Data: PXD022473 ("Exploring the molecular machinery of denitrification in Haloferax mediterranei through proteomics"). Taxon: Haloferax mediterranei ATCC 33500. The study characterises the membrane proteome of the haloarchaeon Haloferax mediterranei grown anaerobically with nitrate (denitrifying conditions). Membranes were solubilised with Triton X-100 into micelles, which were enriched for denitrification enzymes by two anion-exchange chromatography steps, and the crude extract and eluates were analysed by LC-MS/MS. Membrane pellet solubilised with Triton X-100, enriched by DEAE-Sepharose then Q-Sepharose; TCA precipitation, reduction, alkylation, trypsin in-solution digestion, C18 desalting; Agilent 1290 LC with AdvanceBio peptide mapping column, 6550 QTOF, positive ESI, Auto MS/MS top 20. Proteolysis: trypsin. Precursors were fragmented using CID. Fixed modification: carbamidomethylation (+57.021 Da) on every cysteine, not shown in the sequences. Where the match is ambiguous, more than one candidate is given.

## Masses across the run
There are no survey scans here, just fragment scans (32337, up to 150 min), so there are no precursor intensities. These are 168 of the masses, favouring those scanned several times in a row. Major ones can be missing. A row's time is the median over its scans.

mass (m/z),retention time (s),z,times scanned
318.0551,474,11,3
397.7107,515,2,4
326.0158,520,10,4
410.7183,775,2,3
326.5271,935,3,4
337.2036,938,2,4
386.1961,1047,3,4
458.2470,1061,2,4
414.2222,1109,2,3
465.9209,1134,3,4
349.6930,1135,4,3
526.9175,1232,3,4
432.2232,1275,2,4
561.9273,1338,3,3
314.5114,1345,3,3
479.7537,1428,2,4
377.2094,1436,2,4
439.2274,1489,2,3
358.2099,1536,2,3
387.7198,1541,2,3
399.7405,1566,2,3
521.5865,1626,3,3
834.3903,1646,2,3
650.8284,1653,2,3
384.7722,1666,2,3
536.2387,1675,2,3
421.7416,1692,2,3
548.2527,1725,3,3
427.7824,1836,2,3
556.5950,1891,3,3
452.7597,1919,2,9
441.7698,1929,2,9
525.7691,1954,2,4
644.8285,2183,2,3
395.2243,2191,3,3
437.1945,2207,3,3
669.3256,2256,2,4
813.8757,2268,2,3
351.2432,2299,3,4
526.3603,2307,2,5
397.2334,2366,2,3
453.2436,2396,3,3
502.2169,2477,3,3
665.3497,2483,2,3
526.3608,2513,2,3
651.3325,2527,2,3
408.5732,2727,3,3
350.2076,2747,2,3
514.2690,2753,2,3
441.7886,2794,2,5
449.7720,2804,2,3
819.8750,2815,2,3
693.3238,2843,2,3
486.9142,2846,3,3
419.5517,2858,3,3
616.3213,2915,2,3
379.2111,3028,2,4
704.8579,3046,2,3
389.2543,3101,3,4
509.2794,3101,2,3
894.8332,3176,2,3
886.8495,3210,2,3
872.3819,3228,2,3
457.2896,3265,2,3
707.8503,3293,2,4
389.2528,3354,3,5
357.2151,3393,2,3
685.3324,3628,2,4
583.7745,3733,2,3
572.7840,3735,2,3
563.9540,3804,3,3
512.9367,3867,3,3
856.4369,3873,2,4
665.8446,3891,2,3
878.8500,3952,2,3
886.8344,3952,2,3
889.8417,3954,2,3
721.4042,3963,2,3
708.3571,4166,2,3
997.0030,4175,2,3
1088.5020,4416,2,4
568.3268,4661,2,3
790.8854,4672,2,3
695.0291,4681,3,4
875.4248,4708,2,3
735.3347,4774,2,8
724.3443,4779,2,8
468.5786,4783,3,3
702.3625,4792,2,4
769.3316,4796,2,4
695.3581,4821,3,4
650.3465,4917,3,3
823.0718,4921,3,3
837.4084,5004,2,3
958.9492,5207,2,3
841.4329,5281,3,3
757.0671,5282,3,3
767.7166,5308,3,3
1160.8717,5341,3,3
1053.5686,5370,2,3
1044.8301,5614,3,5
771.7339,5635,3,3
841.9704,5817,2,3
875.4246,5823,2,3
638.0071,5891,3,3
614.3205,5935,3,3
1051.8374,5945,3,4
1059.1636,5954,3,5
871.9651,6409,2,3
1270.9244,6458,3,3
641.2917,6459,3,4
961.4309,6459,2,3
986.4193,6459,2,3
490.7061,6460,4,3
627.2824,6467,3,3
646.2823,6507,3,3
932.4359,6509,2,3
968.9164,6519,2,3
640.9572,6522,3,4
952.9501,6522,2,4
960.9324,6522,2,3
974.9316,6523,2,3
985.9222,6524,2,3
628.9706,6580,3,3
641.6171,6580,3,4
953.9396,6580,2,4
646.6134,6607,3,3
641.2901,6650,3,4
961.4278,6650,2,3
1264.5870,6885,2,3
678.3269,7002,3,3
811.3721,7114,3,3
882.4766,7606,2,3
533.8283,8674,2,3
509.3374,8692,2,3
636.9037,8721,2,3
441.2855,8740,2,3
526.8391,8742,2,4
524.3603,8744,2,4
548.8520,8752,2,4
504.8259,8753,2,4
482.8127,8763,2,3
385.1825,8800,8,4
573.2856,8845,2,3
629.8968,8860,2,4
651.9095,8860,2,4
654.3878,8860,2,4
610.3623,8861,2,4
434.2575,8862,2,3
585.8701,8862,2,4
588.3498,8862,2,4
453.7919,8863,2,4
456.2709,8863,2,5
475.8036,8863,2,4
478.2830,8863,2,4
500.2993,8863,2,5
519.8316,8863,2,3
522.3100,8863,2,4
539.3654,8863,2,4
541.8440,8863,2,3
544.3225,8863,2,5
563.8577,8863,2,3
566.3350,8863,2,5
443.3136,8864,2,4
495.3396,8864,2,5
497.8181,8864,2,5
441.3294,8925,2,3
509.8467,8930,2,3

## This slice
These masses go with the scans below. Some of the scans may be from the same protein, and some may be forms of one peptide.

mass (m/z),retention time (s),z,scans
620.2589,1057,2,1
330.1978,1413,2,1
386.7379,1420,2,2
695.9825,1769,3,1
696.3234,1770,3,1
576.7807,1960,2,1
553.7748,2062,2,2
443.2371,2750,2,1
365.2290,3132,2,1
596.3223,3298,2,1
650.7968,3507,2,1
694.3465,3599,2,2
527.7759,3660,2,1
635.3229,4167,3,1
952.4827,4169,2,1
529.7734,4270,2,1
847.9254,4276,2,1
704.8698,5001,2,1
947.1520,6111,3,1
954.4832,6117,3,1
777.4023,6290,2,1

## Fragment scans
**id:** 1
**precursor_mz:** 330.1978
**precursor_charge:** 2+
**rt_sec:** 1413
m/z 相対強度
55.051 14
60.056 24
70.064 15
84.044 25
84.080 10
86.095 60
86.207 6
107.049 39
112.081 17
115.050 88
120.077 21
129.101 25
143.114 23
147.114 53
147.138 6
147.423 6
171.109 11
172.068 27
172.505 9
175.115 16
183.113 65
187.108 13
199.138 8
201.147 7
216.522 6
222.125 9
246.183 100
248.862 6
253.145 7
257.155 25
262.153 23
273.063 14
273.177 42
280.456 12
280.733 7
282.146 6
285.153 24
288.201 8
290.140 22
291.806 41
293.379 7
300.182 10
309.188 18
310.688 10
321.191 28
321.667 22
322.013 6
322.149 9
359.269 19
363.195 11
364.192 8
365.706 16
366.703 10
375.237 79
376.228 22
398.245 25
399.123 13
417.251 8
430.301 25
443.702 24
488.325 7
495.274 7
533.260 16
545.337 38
Top hit: GGGLLSR (85%)
Source protein: Tubulin-like protein CetZ (cetZ, A0A4V1F3Y3)
Identified fragments:
* 86.095 = immonium L/I
* 115.050 = b2
* 262.153 = y2
* 273.177 = y5++
* 285.153 = b4
* 321.191 = precursor-H2O++
* 375.237 = y3
* 398.245 = b5
* 488.325 = y4
* 545.337 = y5

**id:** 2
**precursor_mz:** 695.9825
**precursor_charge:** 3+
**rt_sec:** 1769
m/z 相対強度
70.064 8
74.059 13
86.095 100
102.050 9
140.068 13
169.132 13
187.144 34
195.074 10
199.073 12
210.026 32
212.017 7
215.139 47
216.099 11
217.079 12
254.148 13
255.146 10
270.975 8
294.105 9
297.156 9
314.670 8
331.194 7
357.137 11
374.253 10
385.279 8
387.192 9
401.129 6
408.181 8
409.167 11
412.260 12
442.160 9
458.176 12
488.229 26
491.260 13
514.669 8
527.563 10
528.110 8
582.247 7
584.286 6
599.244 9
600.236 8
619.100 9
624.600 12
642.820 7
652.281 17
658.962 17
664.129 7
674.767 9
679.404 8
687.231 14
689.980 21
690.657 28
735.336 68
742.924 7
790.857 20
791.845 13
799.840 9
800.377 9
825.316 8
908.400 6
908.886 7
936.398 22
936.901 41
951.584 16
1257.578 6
Top hit: LTGSEEPDDNLDTAHTTNR (90%)
Source protein: Tubulin-like protein CetZ (cetZ, A0A4V1F3Y3)
Identified fragments:
* 70.064 = immonium P
* 74.059 = immonium T
* 86.095 = immonium L/I
* 187.144 = a2
* 215.139 = b2
* 216.099 = TN internal
* 254.148 = b3-H2O
* 488.229 = b5
* 491.260 = y4
* 624.600 = y17+++
* 689.980 = precursor-H2O+++
* 735.336 = y13++
* 790.857 = y14-H2O++
* 799.840 = y14++
* 936.398 = y17++
* 936.901 = y17++ iso1
* 1257.578 = y11

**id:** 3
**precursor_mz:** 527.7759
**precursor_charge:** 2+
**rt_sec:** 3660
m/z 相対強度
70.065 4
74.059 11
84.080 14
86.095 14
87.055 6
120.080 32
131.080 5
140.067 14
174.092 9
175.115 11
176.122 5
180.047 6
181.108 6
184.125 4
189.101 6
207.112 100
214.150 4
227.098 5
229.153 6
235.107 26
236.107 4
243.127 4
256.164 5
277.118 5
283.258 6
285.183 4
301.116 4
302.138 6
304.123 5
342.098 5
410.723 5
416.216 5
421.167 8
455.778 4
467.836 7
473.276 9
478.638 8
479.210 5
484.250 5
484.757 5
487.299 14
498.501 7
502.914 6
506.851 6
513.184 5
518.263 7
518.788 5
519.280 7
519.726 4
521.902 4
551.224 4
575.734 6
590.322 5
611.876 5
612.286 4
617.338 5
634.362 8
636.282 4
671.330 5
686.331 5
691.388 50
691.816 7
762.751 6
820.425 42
Top hit: SFEGFAQLR (90%)
Source protein: Transporter (HFX_6293, I3RB05)
Identified fragments:
* 86.095 = immonium L/I
* 120.080 = immonium F
* 207.112 = a2
* 235.107 = b2
* 277.118 = FE internal
* 410.723 = y7++
* 421.167 = b4
* 484.250 = y8++
* 487.299 = y4
* 617.338 = y5-NH3
* 634.362 = y5
* 691.388 = y6
* 820.425 = y7

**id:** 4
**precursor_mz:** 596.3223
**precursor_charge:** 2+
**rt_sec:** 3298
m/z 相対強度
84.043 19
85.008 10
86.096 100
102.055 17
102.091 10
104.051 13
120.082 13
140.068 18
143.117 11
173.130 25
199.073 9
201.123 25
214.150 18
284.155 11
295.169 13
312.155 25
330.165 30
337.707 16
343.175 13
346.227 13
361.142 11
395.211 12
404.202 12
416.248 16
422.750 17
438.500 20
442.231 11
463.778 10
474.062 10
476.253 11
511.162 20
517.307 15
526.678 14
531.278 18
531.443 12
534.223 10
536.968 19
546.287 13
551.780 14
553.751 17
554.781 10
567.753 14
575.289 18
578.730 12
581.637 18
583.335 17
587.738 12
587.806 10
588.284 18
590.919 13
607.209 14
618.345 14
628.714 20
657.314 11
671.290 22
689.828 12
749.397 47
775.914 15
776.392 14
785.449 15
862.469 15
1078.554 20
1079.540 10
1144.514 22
Top hit: ISEIMTTAGLR (99%)
Source protein: ABC-type cobalamin/Iron(III)-siderophore transport system, substrate-binding protein (fhuB, I3R3M4)
Identified fragments:
* 84.043 = immonium E-H2O
* 86.096 = immonium L/I
* 102.055 = immonium E
* 104.051 = immonium M
* 173.130 = a2
* 201.123 = b2
* 312.155 = b3-H2O
* 330.165 = b3
* 517.307 = y5
* 587.806 = precursor-NH3++
* 749.397 = y7
* 776.392 = b7
* 862.469 = y8
* 1078.554 = y10

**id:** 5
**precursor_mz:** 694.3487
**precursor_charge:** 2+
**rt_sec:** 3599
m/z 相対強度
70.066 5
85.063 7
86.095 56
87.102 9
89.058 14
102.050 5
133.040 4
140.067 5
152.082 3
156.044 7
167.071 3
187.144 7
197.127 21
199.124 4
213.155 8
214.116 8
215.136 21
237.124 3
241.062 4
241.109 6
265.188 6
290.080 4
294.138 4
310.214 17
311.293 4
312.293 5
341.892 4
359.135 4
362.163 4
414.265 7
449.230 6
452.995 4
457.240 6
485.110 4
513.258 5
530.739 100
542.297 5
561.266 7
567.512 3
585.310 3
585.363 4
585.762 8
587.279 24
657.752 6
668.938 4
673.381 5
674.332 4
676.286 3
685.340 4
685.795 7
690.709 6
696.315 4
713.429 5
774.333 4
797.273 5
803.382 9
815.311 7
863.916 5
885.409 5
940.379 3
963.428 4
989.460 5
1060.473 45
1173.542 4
Top hit: LTLPCEIEGAER (90%)
Source protein: Tubulin-like protein CetZ (cetZ, A0A4V1F3Y3)
Identified fragments:
* 70.066 = immonium P
* 86.095 = immonium L/I
* 187.144 = a2
* 197.127 = b2-H2O
* 215.136 = b2
* 290.080 = CE internal
* 310.214 = b3-H2O
* 530.739 = y9++
* 561.266 = y5
* 585.310 = b5
* 587.279 = y10++
* 685.340 = precursor-H2O++
* 803.382 = y7
* 963.428 = y8
* 1060.473 = y9
* 1173.542 = y10

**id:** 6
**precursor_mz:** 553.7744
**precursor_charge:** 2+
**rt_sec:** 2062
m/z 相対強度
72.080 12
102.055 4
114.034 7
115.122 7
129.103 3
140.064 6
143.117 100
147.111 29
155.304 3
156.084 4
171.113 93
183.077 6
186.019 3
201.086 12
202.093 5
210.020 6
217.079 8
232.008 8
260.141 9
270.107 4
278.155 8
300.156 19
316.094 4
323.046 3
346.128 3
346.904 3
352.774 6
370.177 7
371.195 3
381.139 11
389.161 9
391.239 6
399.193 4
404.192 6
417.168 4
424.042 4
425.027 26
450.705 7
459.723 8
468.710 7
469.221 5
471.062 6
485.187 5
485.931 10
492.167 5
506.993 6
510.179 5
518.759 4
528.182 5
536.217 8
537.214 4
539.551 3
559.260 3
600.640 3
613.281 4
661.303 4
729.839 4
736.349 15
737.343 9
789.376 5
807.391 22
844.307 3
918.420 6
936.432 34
Top hit: AVEASEEIMK (99%)
Source protein: ABC-type cobalamin/Iron(III)-siderophore transport system, substrate-binding protein (fhuB, I3R3M4)
Identified fragments:
* 72.080 = immonium V
* 102.055 = immonium E
* 129.103 = y1-H2O
* 143.117 = a2
* 147.111 = y1
* 171.113 = b2
* 183.077 = EA-H2O internal
* 201.086 = EA internal
* 260.141 = y2-H2O
* 278.155 = y2
* 300.156 = b3
* 371.195 = b4
* 391.239 = y3
* 404.192 = y7++
* 459.723 = y8-H2O++
* 736.349 = y6
* 789.376 = y7-H2O
* 807.391 = y7
* 918.420 = y8-H2O
* 936.432 = y8

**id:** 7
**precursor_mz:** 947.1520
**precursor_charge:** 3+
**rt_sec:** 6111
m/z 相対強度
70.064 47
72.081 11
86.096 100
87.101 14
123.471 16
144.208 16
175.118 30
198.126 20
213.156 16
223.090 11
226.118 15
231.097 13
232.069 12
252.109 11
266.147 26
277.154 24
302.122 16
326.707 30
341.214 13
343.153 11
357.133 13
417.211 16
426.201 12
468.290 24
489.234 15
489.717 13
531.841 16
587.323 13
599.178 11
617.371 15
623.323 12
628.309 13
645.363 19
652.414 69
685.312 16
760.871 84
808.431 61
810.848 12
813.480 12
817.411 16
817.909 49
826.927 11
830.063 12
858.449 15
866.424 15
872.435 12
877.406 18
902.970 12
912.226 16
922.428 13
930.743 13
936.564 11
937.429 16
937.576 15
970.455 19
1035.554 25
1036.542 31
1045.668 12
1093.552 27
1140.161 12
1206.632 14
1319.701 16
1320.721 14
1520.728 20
Top hit: IYTEPVYGLGILPGSDEGGIYTLNAAR (90%)
Source protein: Tubulin-like protein CetZ (cetZ, A0A4V1F3Y3)
Identified fragments:
* 70.064 = immonium P
* 72.081 = immonium V
* 86.096 = immonium L/I
* 87.101 = immonium L/I iso1
* 175.118 = y1
* 231.097 = TE internal
* 277.154 = b2
* 417.211 = PVYG internal
* 489.234 = b4-H2O
* 645.363 = y6
* 760.871 = y15++
* 808.431 = y7
* 817.411 = y16++
* 866.424 = b7
* 1035.554 = y10
* 1036.542 = b9
* 1093.552 = b10
* 1206.632 = b11
* 1319.701 = b12
* 1520.728 = y15

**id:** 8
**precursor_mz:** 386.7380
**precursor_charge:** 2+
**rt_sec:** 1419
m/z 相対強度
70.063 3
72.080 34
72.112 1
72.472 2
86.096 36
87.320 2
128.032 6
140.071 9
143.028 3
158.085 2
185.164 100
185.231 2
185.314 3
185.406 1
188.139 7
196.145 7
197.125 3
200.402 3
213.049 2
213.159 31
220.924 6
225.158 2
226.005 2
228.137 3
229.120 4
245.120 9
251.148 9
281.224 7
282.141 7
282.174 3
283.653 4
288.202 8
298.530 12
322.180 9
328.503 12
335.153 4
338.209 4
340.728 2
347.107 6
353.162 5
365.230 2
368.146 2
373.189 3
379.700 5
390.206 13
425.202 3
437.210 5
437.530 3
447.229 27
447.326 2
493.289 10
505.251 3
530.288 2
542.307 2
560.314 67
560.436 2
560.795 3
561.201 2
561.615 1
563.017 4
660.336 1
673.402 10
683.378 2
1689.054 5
Top hit: VLIGQSR (95%)
Source protein: Tubulin-like protein CetZ (cetZ, A0A4V1F3Y3)
Identified fragments:
* 72.080 = immonium V
* 86.096 = immonium L/I
* 185.164 = a2
* 213.159 = b2
* 245.120 = y2-NH3
* 373.189 = y3-NH3
* 390.206 = y3
* 447.229 = y4
* 542.307 = y5-H2O
* 560.314 = y5
* 673.402 = y6

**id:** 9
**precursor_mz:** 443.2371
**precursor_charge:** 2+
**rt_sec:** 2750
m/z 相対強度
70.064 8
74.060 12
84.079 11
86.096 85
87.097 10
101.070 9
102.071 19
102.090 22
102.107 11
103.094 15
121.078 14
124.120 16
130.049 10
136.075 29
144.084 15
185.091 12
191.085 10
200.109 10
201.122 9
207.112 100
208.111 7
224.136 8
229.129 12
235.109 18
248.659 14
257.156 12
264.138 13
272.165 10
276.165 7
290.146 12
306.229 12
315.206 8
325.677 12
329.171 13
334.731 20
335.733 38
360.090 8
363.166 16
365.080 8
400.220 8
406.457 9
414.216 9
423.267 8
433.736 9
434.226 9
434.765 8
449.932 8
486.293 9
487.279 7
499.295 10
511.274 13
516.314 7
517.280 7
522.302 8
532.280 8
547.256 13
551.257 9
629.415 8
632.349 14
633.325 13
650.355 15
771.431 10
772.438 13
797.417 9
Top hit: no confident match

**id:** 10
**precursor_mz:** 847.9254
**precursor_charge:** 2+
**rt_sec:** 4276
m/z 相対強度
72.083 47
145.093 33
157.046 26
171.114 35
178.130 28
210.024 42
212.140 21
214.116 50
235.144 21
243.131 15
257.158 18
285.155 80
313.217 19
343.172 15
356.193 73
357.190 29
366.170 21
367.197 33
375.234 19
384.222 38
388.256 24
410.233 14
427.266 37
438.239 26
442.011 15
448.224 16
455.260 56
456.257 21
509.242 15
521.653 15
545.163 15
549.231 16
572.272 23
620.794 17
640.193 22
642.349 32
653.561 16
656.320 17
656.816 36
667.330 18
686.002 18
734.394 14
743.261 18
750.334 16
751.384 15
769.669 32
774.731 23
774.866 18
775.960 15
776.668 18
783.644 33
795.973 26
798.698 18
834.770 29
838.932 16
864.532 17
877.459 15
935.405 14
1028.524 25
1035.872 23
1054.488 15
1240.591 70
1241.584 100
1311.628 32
Top hit: VNAVAPDPLSPWGTDR (90%)
Source protein: TIGR00341 family protein (HFX_2020, I3R652)
Identified fragments:
* 72.083 = immonium V
* 214.116 = b2
* 257.158 = a3
* 285.155 = b3
* 356.193 = NAVA internal
* 367.197 = b4-NH3
* 384.222 = b4
* 427.266 = a5
* 438.239 = b5-NH3
* 455.260 = b5
* 572.272 = y10++
* 620.794 = y11++
* 656.320 = y12++
* 667.330 = b7
* 838.932 = precursor-H2O++
* 1028.524 = y9
* 1240.591 = y11
* 1241.584 = y11 iso1
* 1311.628 = y12

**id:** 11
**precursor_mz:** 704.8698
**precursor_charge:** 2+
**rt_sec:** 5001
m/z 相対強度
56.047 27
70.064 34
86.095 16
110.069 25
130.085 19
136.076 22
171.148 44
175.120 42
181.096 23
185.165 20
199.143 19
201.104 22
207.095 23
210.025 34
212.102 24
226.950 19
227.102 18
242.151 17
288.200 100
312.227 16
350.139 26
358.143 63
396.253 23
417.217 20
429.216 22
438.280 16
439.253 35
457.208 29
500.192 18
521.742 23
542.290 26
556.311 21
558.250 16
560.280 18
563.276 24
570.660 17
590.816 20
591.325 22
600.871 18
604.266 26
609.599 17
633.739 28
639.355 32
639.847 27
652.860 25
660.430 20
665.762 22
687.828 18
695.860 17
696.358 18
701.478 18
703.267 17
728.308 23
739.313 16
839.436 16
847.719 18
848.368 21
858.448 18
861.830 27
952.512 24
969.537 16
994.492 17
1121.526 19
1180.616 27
Top hit: unidentified

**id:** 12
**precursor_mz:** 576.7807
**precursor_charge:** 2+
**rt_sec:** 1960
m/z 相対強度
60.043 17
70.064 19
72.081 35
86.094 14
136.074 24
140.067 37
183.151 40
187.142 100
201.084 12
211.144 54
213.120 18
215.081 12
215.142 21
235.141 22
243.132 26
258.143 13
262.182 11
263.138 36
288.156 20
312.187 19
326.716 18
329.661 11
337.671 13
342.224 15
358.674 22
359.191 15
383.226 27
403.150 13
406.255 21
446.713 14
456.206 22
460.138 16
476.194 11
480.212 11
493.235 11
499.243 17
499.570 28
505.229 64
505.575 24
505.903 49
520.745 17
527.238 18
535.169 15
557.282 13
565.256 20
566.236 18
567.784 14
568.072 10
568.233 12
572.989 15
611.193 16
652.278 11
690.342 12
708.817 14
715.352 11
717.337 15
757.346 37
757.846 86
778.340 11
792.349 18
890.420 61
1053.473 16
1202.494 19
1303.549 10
Top hit: VYAEDTDALR (90%)
Source protein: ArsR family transcriptional regulator (lrp, I3R8G0)
Identified fragments:
* 72.081 = immonium V
* 86.094 = immonium L/I
* 136.074 = immonium Y
* 235.141 = a2
* 263.138 = b2
* 288.156 = y5++
* 527.238 = y9++
* 567.784 = precursor-H2O++
* 690.342 = y6
* 890.420 = y8
* 1053.473 = y9

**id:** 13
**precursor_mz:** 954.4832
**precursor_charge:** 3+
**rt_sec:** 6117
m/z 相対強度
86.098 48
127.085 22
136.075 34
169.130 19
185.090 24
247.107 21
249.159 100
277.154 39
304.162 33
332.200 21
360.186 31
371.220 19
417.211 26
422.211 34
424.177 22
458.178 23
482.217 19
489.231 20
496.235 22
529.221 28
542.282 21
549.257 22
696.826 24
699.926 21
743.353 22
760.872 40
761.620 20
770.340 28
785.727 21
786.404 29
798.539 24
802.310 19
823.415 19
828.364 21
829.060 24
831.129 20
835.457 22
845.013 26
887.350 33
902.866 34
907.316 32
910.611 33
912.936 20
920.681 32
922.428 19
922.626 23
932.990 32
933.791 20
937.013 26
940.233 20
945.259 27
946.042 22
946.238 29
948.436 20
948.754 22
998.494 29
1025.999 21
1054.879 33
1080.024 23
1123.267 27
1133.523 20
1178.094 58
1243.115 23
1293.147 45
Top hit: no confident match

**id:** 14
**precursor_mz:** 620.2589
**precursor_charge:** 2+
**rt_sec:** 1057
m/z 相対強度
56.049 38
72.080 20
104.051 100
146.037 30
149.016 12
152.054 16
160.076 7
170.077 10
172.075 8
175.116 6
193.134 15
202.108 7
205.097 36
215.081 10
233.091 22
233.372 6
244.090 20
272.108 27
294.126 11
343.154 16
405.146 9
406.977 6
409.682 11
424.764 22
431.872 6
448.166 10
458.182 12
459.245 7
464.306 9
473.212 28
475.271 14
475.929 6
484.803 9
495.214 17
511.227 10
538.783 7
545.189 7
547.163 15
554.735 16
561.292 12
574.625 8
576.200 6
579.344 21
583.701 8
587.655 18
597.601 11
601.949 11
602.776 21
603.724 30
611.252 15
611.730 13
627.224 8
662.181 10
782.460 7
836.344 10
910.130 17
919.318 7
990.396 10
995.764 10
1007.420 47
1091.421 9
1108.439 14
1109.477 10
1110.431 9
Top hit: MTGNCDSGLER (99%)
Source protein: ABC-type cobalamin/Iron(III)-siderophore transport system, substrate-binding protein (fhuB, I3R3M4)
Identified fragments:
* 104.051 = immonium M
* 175.116 = y1
* 205.097 = a2
* 215.081 = b2-H2O
* 233.091 = b2
* 272.108 = b3-H2O
* 409.682 = y7-H2O++
* 495.214 = y9-H2O++
* 547.163 = b5-NH3
* 554.735 = y10++
* 561.292 = y5
* 611.252 = precursor-H2O++
* 611.730 = precursor-NH3++
* 662.181 = b6-NH3
* 836.344 = y7
* 919.318 = b9-NH3
* 990.396 = y9-NH3
* 1007.420 = y9
* 1091.421 = y10-NH3
* 1108.439 = y10

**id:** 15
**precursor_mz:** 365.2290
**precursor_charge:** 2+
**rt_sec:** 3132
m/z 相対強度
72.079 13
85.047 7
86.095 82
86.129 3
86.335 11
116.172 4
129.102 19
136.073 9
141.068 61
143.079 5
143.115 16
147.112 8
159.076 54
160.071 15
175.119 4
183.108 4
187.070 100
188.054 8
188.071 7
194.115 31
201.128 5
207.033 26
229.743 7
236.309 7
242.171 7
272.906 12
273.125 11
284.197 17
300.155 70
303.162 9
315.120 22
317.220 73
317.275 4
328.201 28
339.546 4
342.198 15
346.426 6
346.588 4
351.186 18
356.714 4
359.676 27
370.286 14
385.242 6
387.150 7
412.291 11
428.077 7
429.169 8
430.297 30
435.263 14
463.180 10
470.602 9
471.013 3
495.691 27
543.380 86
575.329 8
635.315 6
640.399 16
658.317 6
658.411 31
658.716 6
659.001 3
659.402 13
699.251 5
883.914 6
Top hit: ADLLGLK (98%)
Source protein: Tubulin-like protein CetZ (cetZ, A0A4V1F3Y3)
Identified fragments:
* 86.095 = immonium L/I
* 129.102 = y1-H2O
* 147.112 = y1
* 159.076 = a2
* 187.070 = b2
* 284.197 = LLG internal
* 300.155 = b3
* 317.220 = y3
* 342.198 = DLL internal
* 356.714 = precursor-NH3++
* 412.291 = y4-H2O
* 430.297 = y4
* 543.380 = y5
* 640.399 = y6-H2O
* 658.411 = y6

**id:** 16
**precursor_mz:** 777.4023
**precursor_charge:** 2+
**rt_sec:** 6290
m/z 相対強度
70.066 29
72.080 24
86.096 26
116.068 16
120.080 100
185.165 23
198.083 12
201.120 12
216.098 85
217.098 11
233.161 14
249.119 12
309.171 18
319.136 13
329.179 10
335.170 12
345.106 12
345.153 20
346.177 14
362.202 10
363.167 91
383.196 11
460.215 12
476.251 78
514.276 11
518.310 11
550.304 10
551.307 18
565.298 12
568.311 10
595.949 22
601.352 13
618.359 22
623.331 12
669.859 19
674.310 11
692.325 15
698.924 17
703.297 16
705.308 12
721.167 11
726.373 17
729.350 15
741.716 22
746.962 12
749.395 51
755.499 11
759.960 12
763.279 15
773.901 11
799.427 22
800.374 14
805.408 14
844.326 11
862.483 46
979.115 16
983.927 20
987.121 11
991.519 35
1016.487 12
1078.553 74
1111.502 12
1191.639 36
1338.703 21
Against scan 4, the neutral mass is about 362.16 Da heavier. Recurring here: scan 4's y7, y8 and y10. Shifted by that mass: scan 4's b3 to 692.325 (b6 here).
Top hit: NTFISEIMTTAGLR (99%)
Source protein: ABC-type cobalamin/Iron(III)-siderophore transport system, substrate-binding protein (fhuB, I3R3M4)
Identified fragments:
* 86.096 = immonium L/I
* 120.080 = immonium F
* 216.098 = b2
* 335.170 = a3
* 345.153 = b3-H2O
* 346.177 = IMT internal
* 363.167 = b3
* 476.251 = b4
* 618.359 = y6
* 669.859 = y12++
* 674.310 = b6-H2O
* 692.325 = b6
* 749.395 = y7
* 805.408 = b7
* 862.483 = y8
* 991.519 = y9
* 1078.553 = y10
* 1191.639 = y11
* 1338.703 = y12

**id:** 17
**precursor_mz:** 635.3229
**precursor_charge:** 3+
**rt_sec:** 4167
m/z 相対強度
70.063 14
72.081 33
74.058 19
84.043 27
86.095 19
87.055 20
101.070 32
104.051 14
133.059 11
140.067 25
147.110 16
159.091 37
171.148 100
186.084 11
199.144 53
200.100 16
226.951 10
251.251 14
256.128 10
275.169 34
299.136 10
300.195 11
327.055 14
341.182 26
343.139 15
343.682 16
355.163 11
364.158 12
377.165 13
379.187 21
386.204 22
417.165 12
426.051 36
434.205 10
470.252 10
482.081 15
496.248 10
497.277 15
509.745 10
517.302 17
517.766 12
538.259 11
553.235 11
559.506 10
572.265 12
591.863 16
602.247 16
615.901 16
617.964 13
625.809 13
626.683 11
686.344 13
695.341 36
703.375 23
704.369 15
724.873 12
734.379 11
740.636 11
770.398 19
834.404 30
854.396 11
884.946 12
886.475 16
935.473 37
Top hit: VVTTNPSAAQTMWEIGAK (99%)
Source protein: ABC-type cobalamin/Iron(III)-siderophore transport system, substrate-binding protein (fhuB, I3R3M4)
Identified fragments:
* 70.063 = immonium P
* 72.081 = immonium V
* 84.043 = immonium E-H2O
* 86.095 = immonium L/I
* 87.055 = immonium N
* 101.070 = immonium Q
* 104.051 = immonium M
* 147.110 = y1
* 159.091 = immonium W
* 171.148 = a2
* 199.144 = b2
* 200.100 = AQ internal
* 256.128 = PSA internal
* 275.169 = y3
* 299.136 = NPS internal
* 300.195 = b3
* 343.682 = y6-NH3++
* 497.277 = b5-H2O
* 517.302 = y5
* 686.344 = y6-NH3
* 695.341 = y13++
* 703.375 = y6
* 770.398 = b8
* 834.404 = y7
* 935.473 = y8

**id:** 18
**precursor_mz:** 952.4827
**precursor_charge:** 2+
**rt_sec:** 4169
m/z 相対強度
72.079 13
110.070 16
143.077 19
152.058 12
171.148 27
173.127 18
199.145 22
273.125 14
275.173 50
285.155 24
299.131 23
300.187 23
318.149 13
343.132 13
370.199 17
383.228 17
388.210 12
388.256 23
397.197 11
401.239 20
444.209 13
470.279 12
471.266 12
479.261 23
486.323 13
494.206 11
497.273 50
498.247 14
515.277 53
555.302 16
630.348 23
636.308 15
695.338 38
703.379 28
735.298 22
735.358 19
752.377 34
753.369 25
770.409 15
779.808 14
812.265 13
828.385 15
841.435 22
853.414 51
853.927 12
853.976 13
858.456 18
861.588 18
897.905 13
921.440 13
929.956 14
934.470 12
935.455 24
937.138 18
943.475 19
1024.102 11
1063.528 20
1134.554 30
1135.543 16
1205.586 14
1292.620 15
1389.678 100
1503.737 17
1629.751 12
The same neutral mass as scan 17, in a different charge state and at about the same time. Recurring here: scan 17's b2, b3, b8, y3, y6, y8 and y13++.
Top hit: VVTTNPSAAQTMWEIGAK (99%)
Source protein: ABC-type cobalamin/Iron(III)-siderophore transport system, substrate-binding protein (fhuB, I3R3M4)
Identified fragments:
* 72.079 = immonium V
* 171.148 = a2
* 199.145 = b2
* 275.173 = y3
* 300.187 = b3
* 383.228 = b4-H2O
* 388.256 = y4
* 401.239 = b4
* 497.273 = b5-H2O
* 498.247 = b5-NH3
* 515.277 = b5
* 695.338 = y13++
* 703.379 = y6
* 752.377 = y14++
* 753.369 = b8-NH3
* 770.409 = b8
* 841.435 = b9
* 853.414 = y16++
* 935.455 = y8
* 943.475 = precursor-H2O++
* 1063.528 = y9
* 1134.554 = y10
* 1205.586 = y11
* 1292.620 = y12
* 1389.678 = y13
* 1503.737 = y14

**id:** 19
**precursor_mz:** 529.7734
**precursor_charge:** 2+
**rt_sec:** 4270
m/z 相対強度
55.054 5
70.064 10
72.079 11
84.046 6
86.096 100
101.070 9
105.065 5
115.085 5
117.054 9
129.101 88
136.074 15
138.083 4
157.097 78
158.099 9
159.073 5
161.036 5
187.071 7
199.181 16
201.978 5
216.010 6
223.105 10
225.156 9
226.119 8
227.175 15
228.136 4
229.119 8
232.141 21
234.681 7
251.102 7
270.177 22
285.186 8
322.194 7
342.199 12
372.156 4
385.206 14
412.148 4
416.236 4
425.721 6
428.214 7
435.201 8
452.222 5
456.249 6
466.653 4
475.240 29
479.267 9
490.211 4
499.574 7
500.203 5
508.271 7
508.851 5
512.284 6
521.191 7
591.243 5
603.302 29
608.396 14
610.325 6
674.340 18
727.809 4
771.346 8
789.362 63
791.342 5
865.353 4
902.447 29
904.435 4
Top hit: unknown

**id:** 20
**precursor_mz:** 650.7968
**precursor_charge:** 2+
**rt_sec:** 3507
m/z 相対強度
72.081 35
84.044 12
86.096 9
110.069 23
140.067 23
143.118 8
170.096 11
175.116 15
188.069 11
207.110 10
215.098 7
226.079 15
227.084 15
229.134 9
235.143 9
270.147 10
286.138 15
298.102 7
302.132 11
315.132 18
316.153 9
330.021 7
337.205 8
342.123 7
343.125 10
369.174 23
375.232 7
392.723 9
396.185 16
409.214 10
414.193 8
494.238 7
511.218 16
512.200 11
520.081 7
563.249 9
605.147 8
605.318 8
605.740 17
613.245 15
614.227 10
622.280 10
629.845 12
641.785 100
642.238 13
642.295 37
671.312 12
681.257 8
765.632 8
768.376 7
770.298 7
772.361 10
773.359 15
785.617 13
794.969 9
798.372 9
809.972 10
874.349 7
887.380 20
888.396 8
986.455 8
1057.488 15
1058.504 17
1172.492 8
Top hit: QDAVDTFDSFR (99%)
Source protein: Transporter (HFX_6293, I3RB05)
Identified fragments:
* 72.081 = immonium V
* 84.044 = immonium Q-NH3
* 175.116 = y1
* 226.079 = b2-H2O
* 286.138 = DAV internal
* 298.102 = b3-NH3
* 315.132 = b3
* 396.185 = b4-H2O
* 409.214 = y3
* 414.193 = b4
* 511.218 = b5-H2O
* 512.200 = b5-NH3
* 613.245 = b6-NH3
* 641.785 = precursor-H2O++
* 671.312 = y5
* 772.361 = y6
* 874.349 = b8-H2O
* 887.380 = y7
* 986.455 = y8
* 1057.488 = y9
* 1172.492 = y10

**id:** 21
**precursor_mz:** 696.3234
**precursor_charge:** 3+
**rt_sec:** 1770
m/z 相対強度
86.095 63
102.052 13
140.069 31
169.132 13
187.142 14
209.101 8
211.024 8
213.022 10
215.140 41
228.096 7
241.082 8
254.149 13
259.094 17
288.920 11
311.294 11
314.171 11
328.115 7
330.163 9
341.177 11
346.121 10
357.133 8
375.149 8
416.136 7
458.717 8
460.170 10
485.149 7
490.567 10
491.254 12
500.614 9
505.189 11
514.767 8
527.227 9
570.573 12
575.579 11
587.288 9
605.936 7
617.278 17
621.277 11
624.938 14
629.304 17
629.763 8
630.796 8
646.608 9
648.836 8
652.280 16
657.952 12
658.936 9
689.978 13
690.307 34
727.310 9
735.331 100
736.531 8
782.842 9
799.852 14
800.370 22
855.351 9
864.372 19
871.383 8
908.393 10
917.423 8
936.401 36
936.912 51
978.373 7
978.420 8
Top hit: LTGSEEPDDNLDTAHTTNR selected as M+1 (80%)
Source protein: Tubulin-like protein CetZ (cetZ, A0A4V1F3Y3), if the peptide is right
Identified fragments:
* 86.095 = immonium L/I
* 187.142 = a2
* 209.101 = AH internal
* 215.140 = b2
* 241.082 = EE-H2O internal
* 254.149 = b3-H2O
* 259.094 = EE internal
* 328.115 = PDD internal
* 330.163 = LDT internal
* 341.177 = b4-H2O
* 346.121 = SEE internal
* 375.149 = TGSE internal
* 491.254 = y4
* 514.767 = y9++
* 617.278 = b6
* 629.304 = y11++
* 689.978 = precursor-H2O+++
* 690.307 = precursor-NH3+++
* 735.331 = y13++
* 799.852 = y14++
* 864.372 = y15++
* 936.401 = y17++
* 978.420 = y18-NH3++

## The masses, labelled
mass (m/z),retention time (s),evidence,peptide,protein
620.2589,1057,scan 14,MTGNCDSGLER,fhuB
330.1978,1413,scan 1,GGGLLSR,cetZ
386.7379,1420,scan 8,VLIGQSR,cetZ
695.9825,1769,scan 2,LTGSEEPDDNLDTAHTTNR,cetZ
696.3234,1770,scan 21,LTGSEEPDDNLDTAHTTNR selected as M+1 (uncertain),"cetZ, if the peptide is right"
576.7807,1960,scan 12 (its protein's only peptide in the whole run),VYAEDTDALR,lrp (rests on one peptide)
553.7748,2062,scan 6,AVEASEEIMK,fhuB
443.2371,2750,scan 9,unknown,-
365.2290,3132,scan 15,ADLLGLK,cetZ
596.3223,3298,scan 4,ISEIMTTAGLR,fhuB
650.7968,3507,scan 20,QDAVDTFDSFR,Transporter (I3RB05)
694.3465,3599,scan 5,LTLPCEIEGAER,cetZ
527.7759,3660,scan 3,SFEGFAQLR,Transporter (I3RB05)
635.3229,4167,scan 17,VVTTNPSAAQTMWEIGAK,fhuB
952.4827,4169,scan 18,VVTTNPSAAQTMWEIGAK,fhuB
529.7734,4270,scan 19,unknown,-
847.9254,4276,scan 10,VNAVAPDPLSPWGTDR,TIGR00341 family protein (I3R652)
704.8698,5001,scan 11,unknown,-
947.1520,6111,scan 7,IYTEPVYGLGILPGSDEGGIYTLNAAR,cetZ
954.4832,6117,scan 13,unknown,-
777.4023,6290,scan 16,NTFISEIMTTAGLR,fhuB

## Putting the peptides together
- Scans 1, 2, 5, 7, 8 and 15: 6 peptides of Tubulin-like protein CetZ (cetZ, A0A4V1F3Y3). These scans cover residues 38-44, 52-58, 122-148, 241-266 and 279-290 of its 391 residues. Scan 21 may belong here too.
- Scans 3 and 20: 2 peptides of Transporter (HFX_6293, I3RB05). These scans cover residues 5-15 and 225-233 of its 436 residues.
- Scans 4, 6, 14, 16, 17 and 18: 5 peptides of ABC-type cobalamin/Iron(III)-siderophore transport system, substrate-binding protein (fhuB, I3R3M4). These scans cover residues 55-72, 159-169, 204-217 and 284-293 of its 372 residues.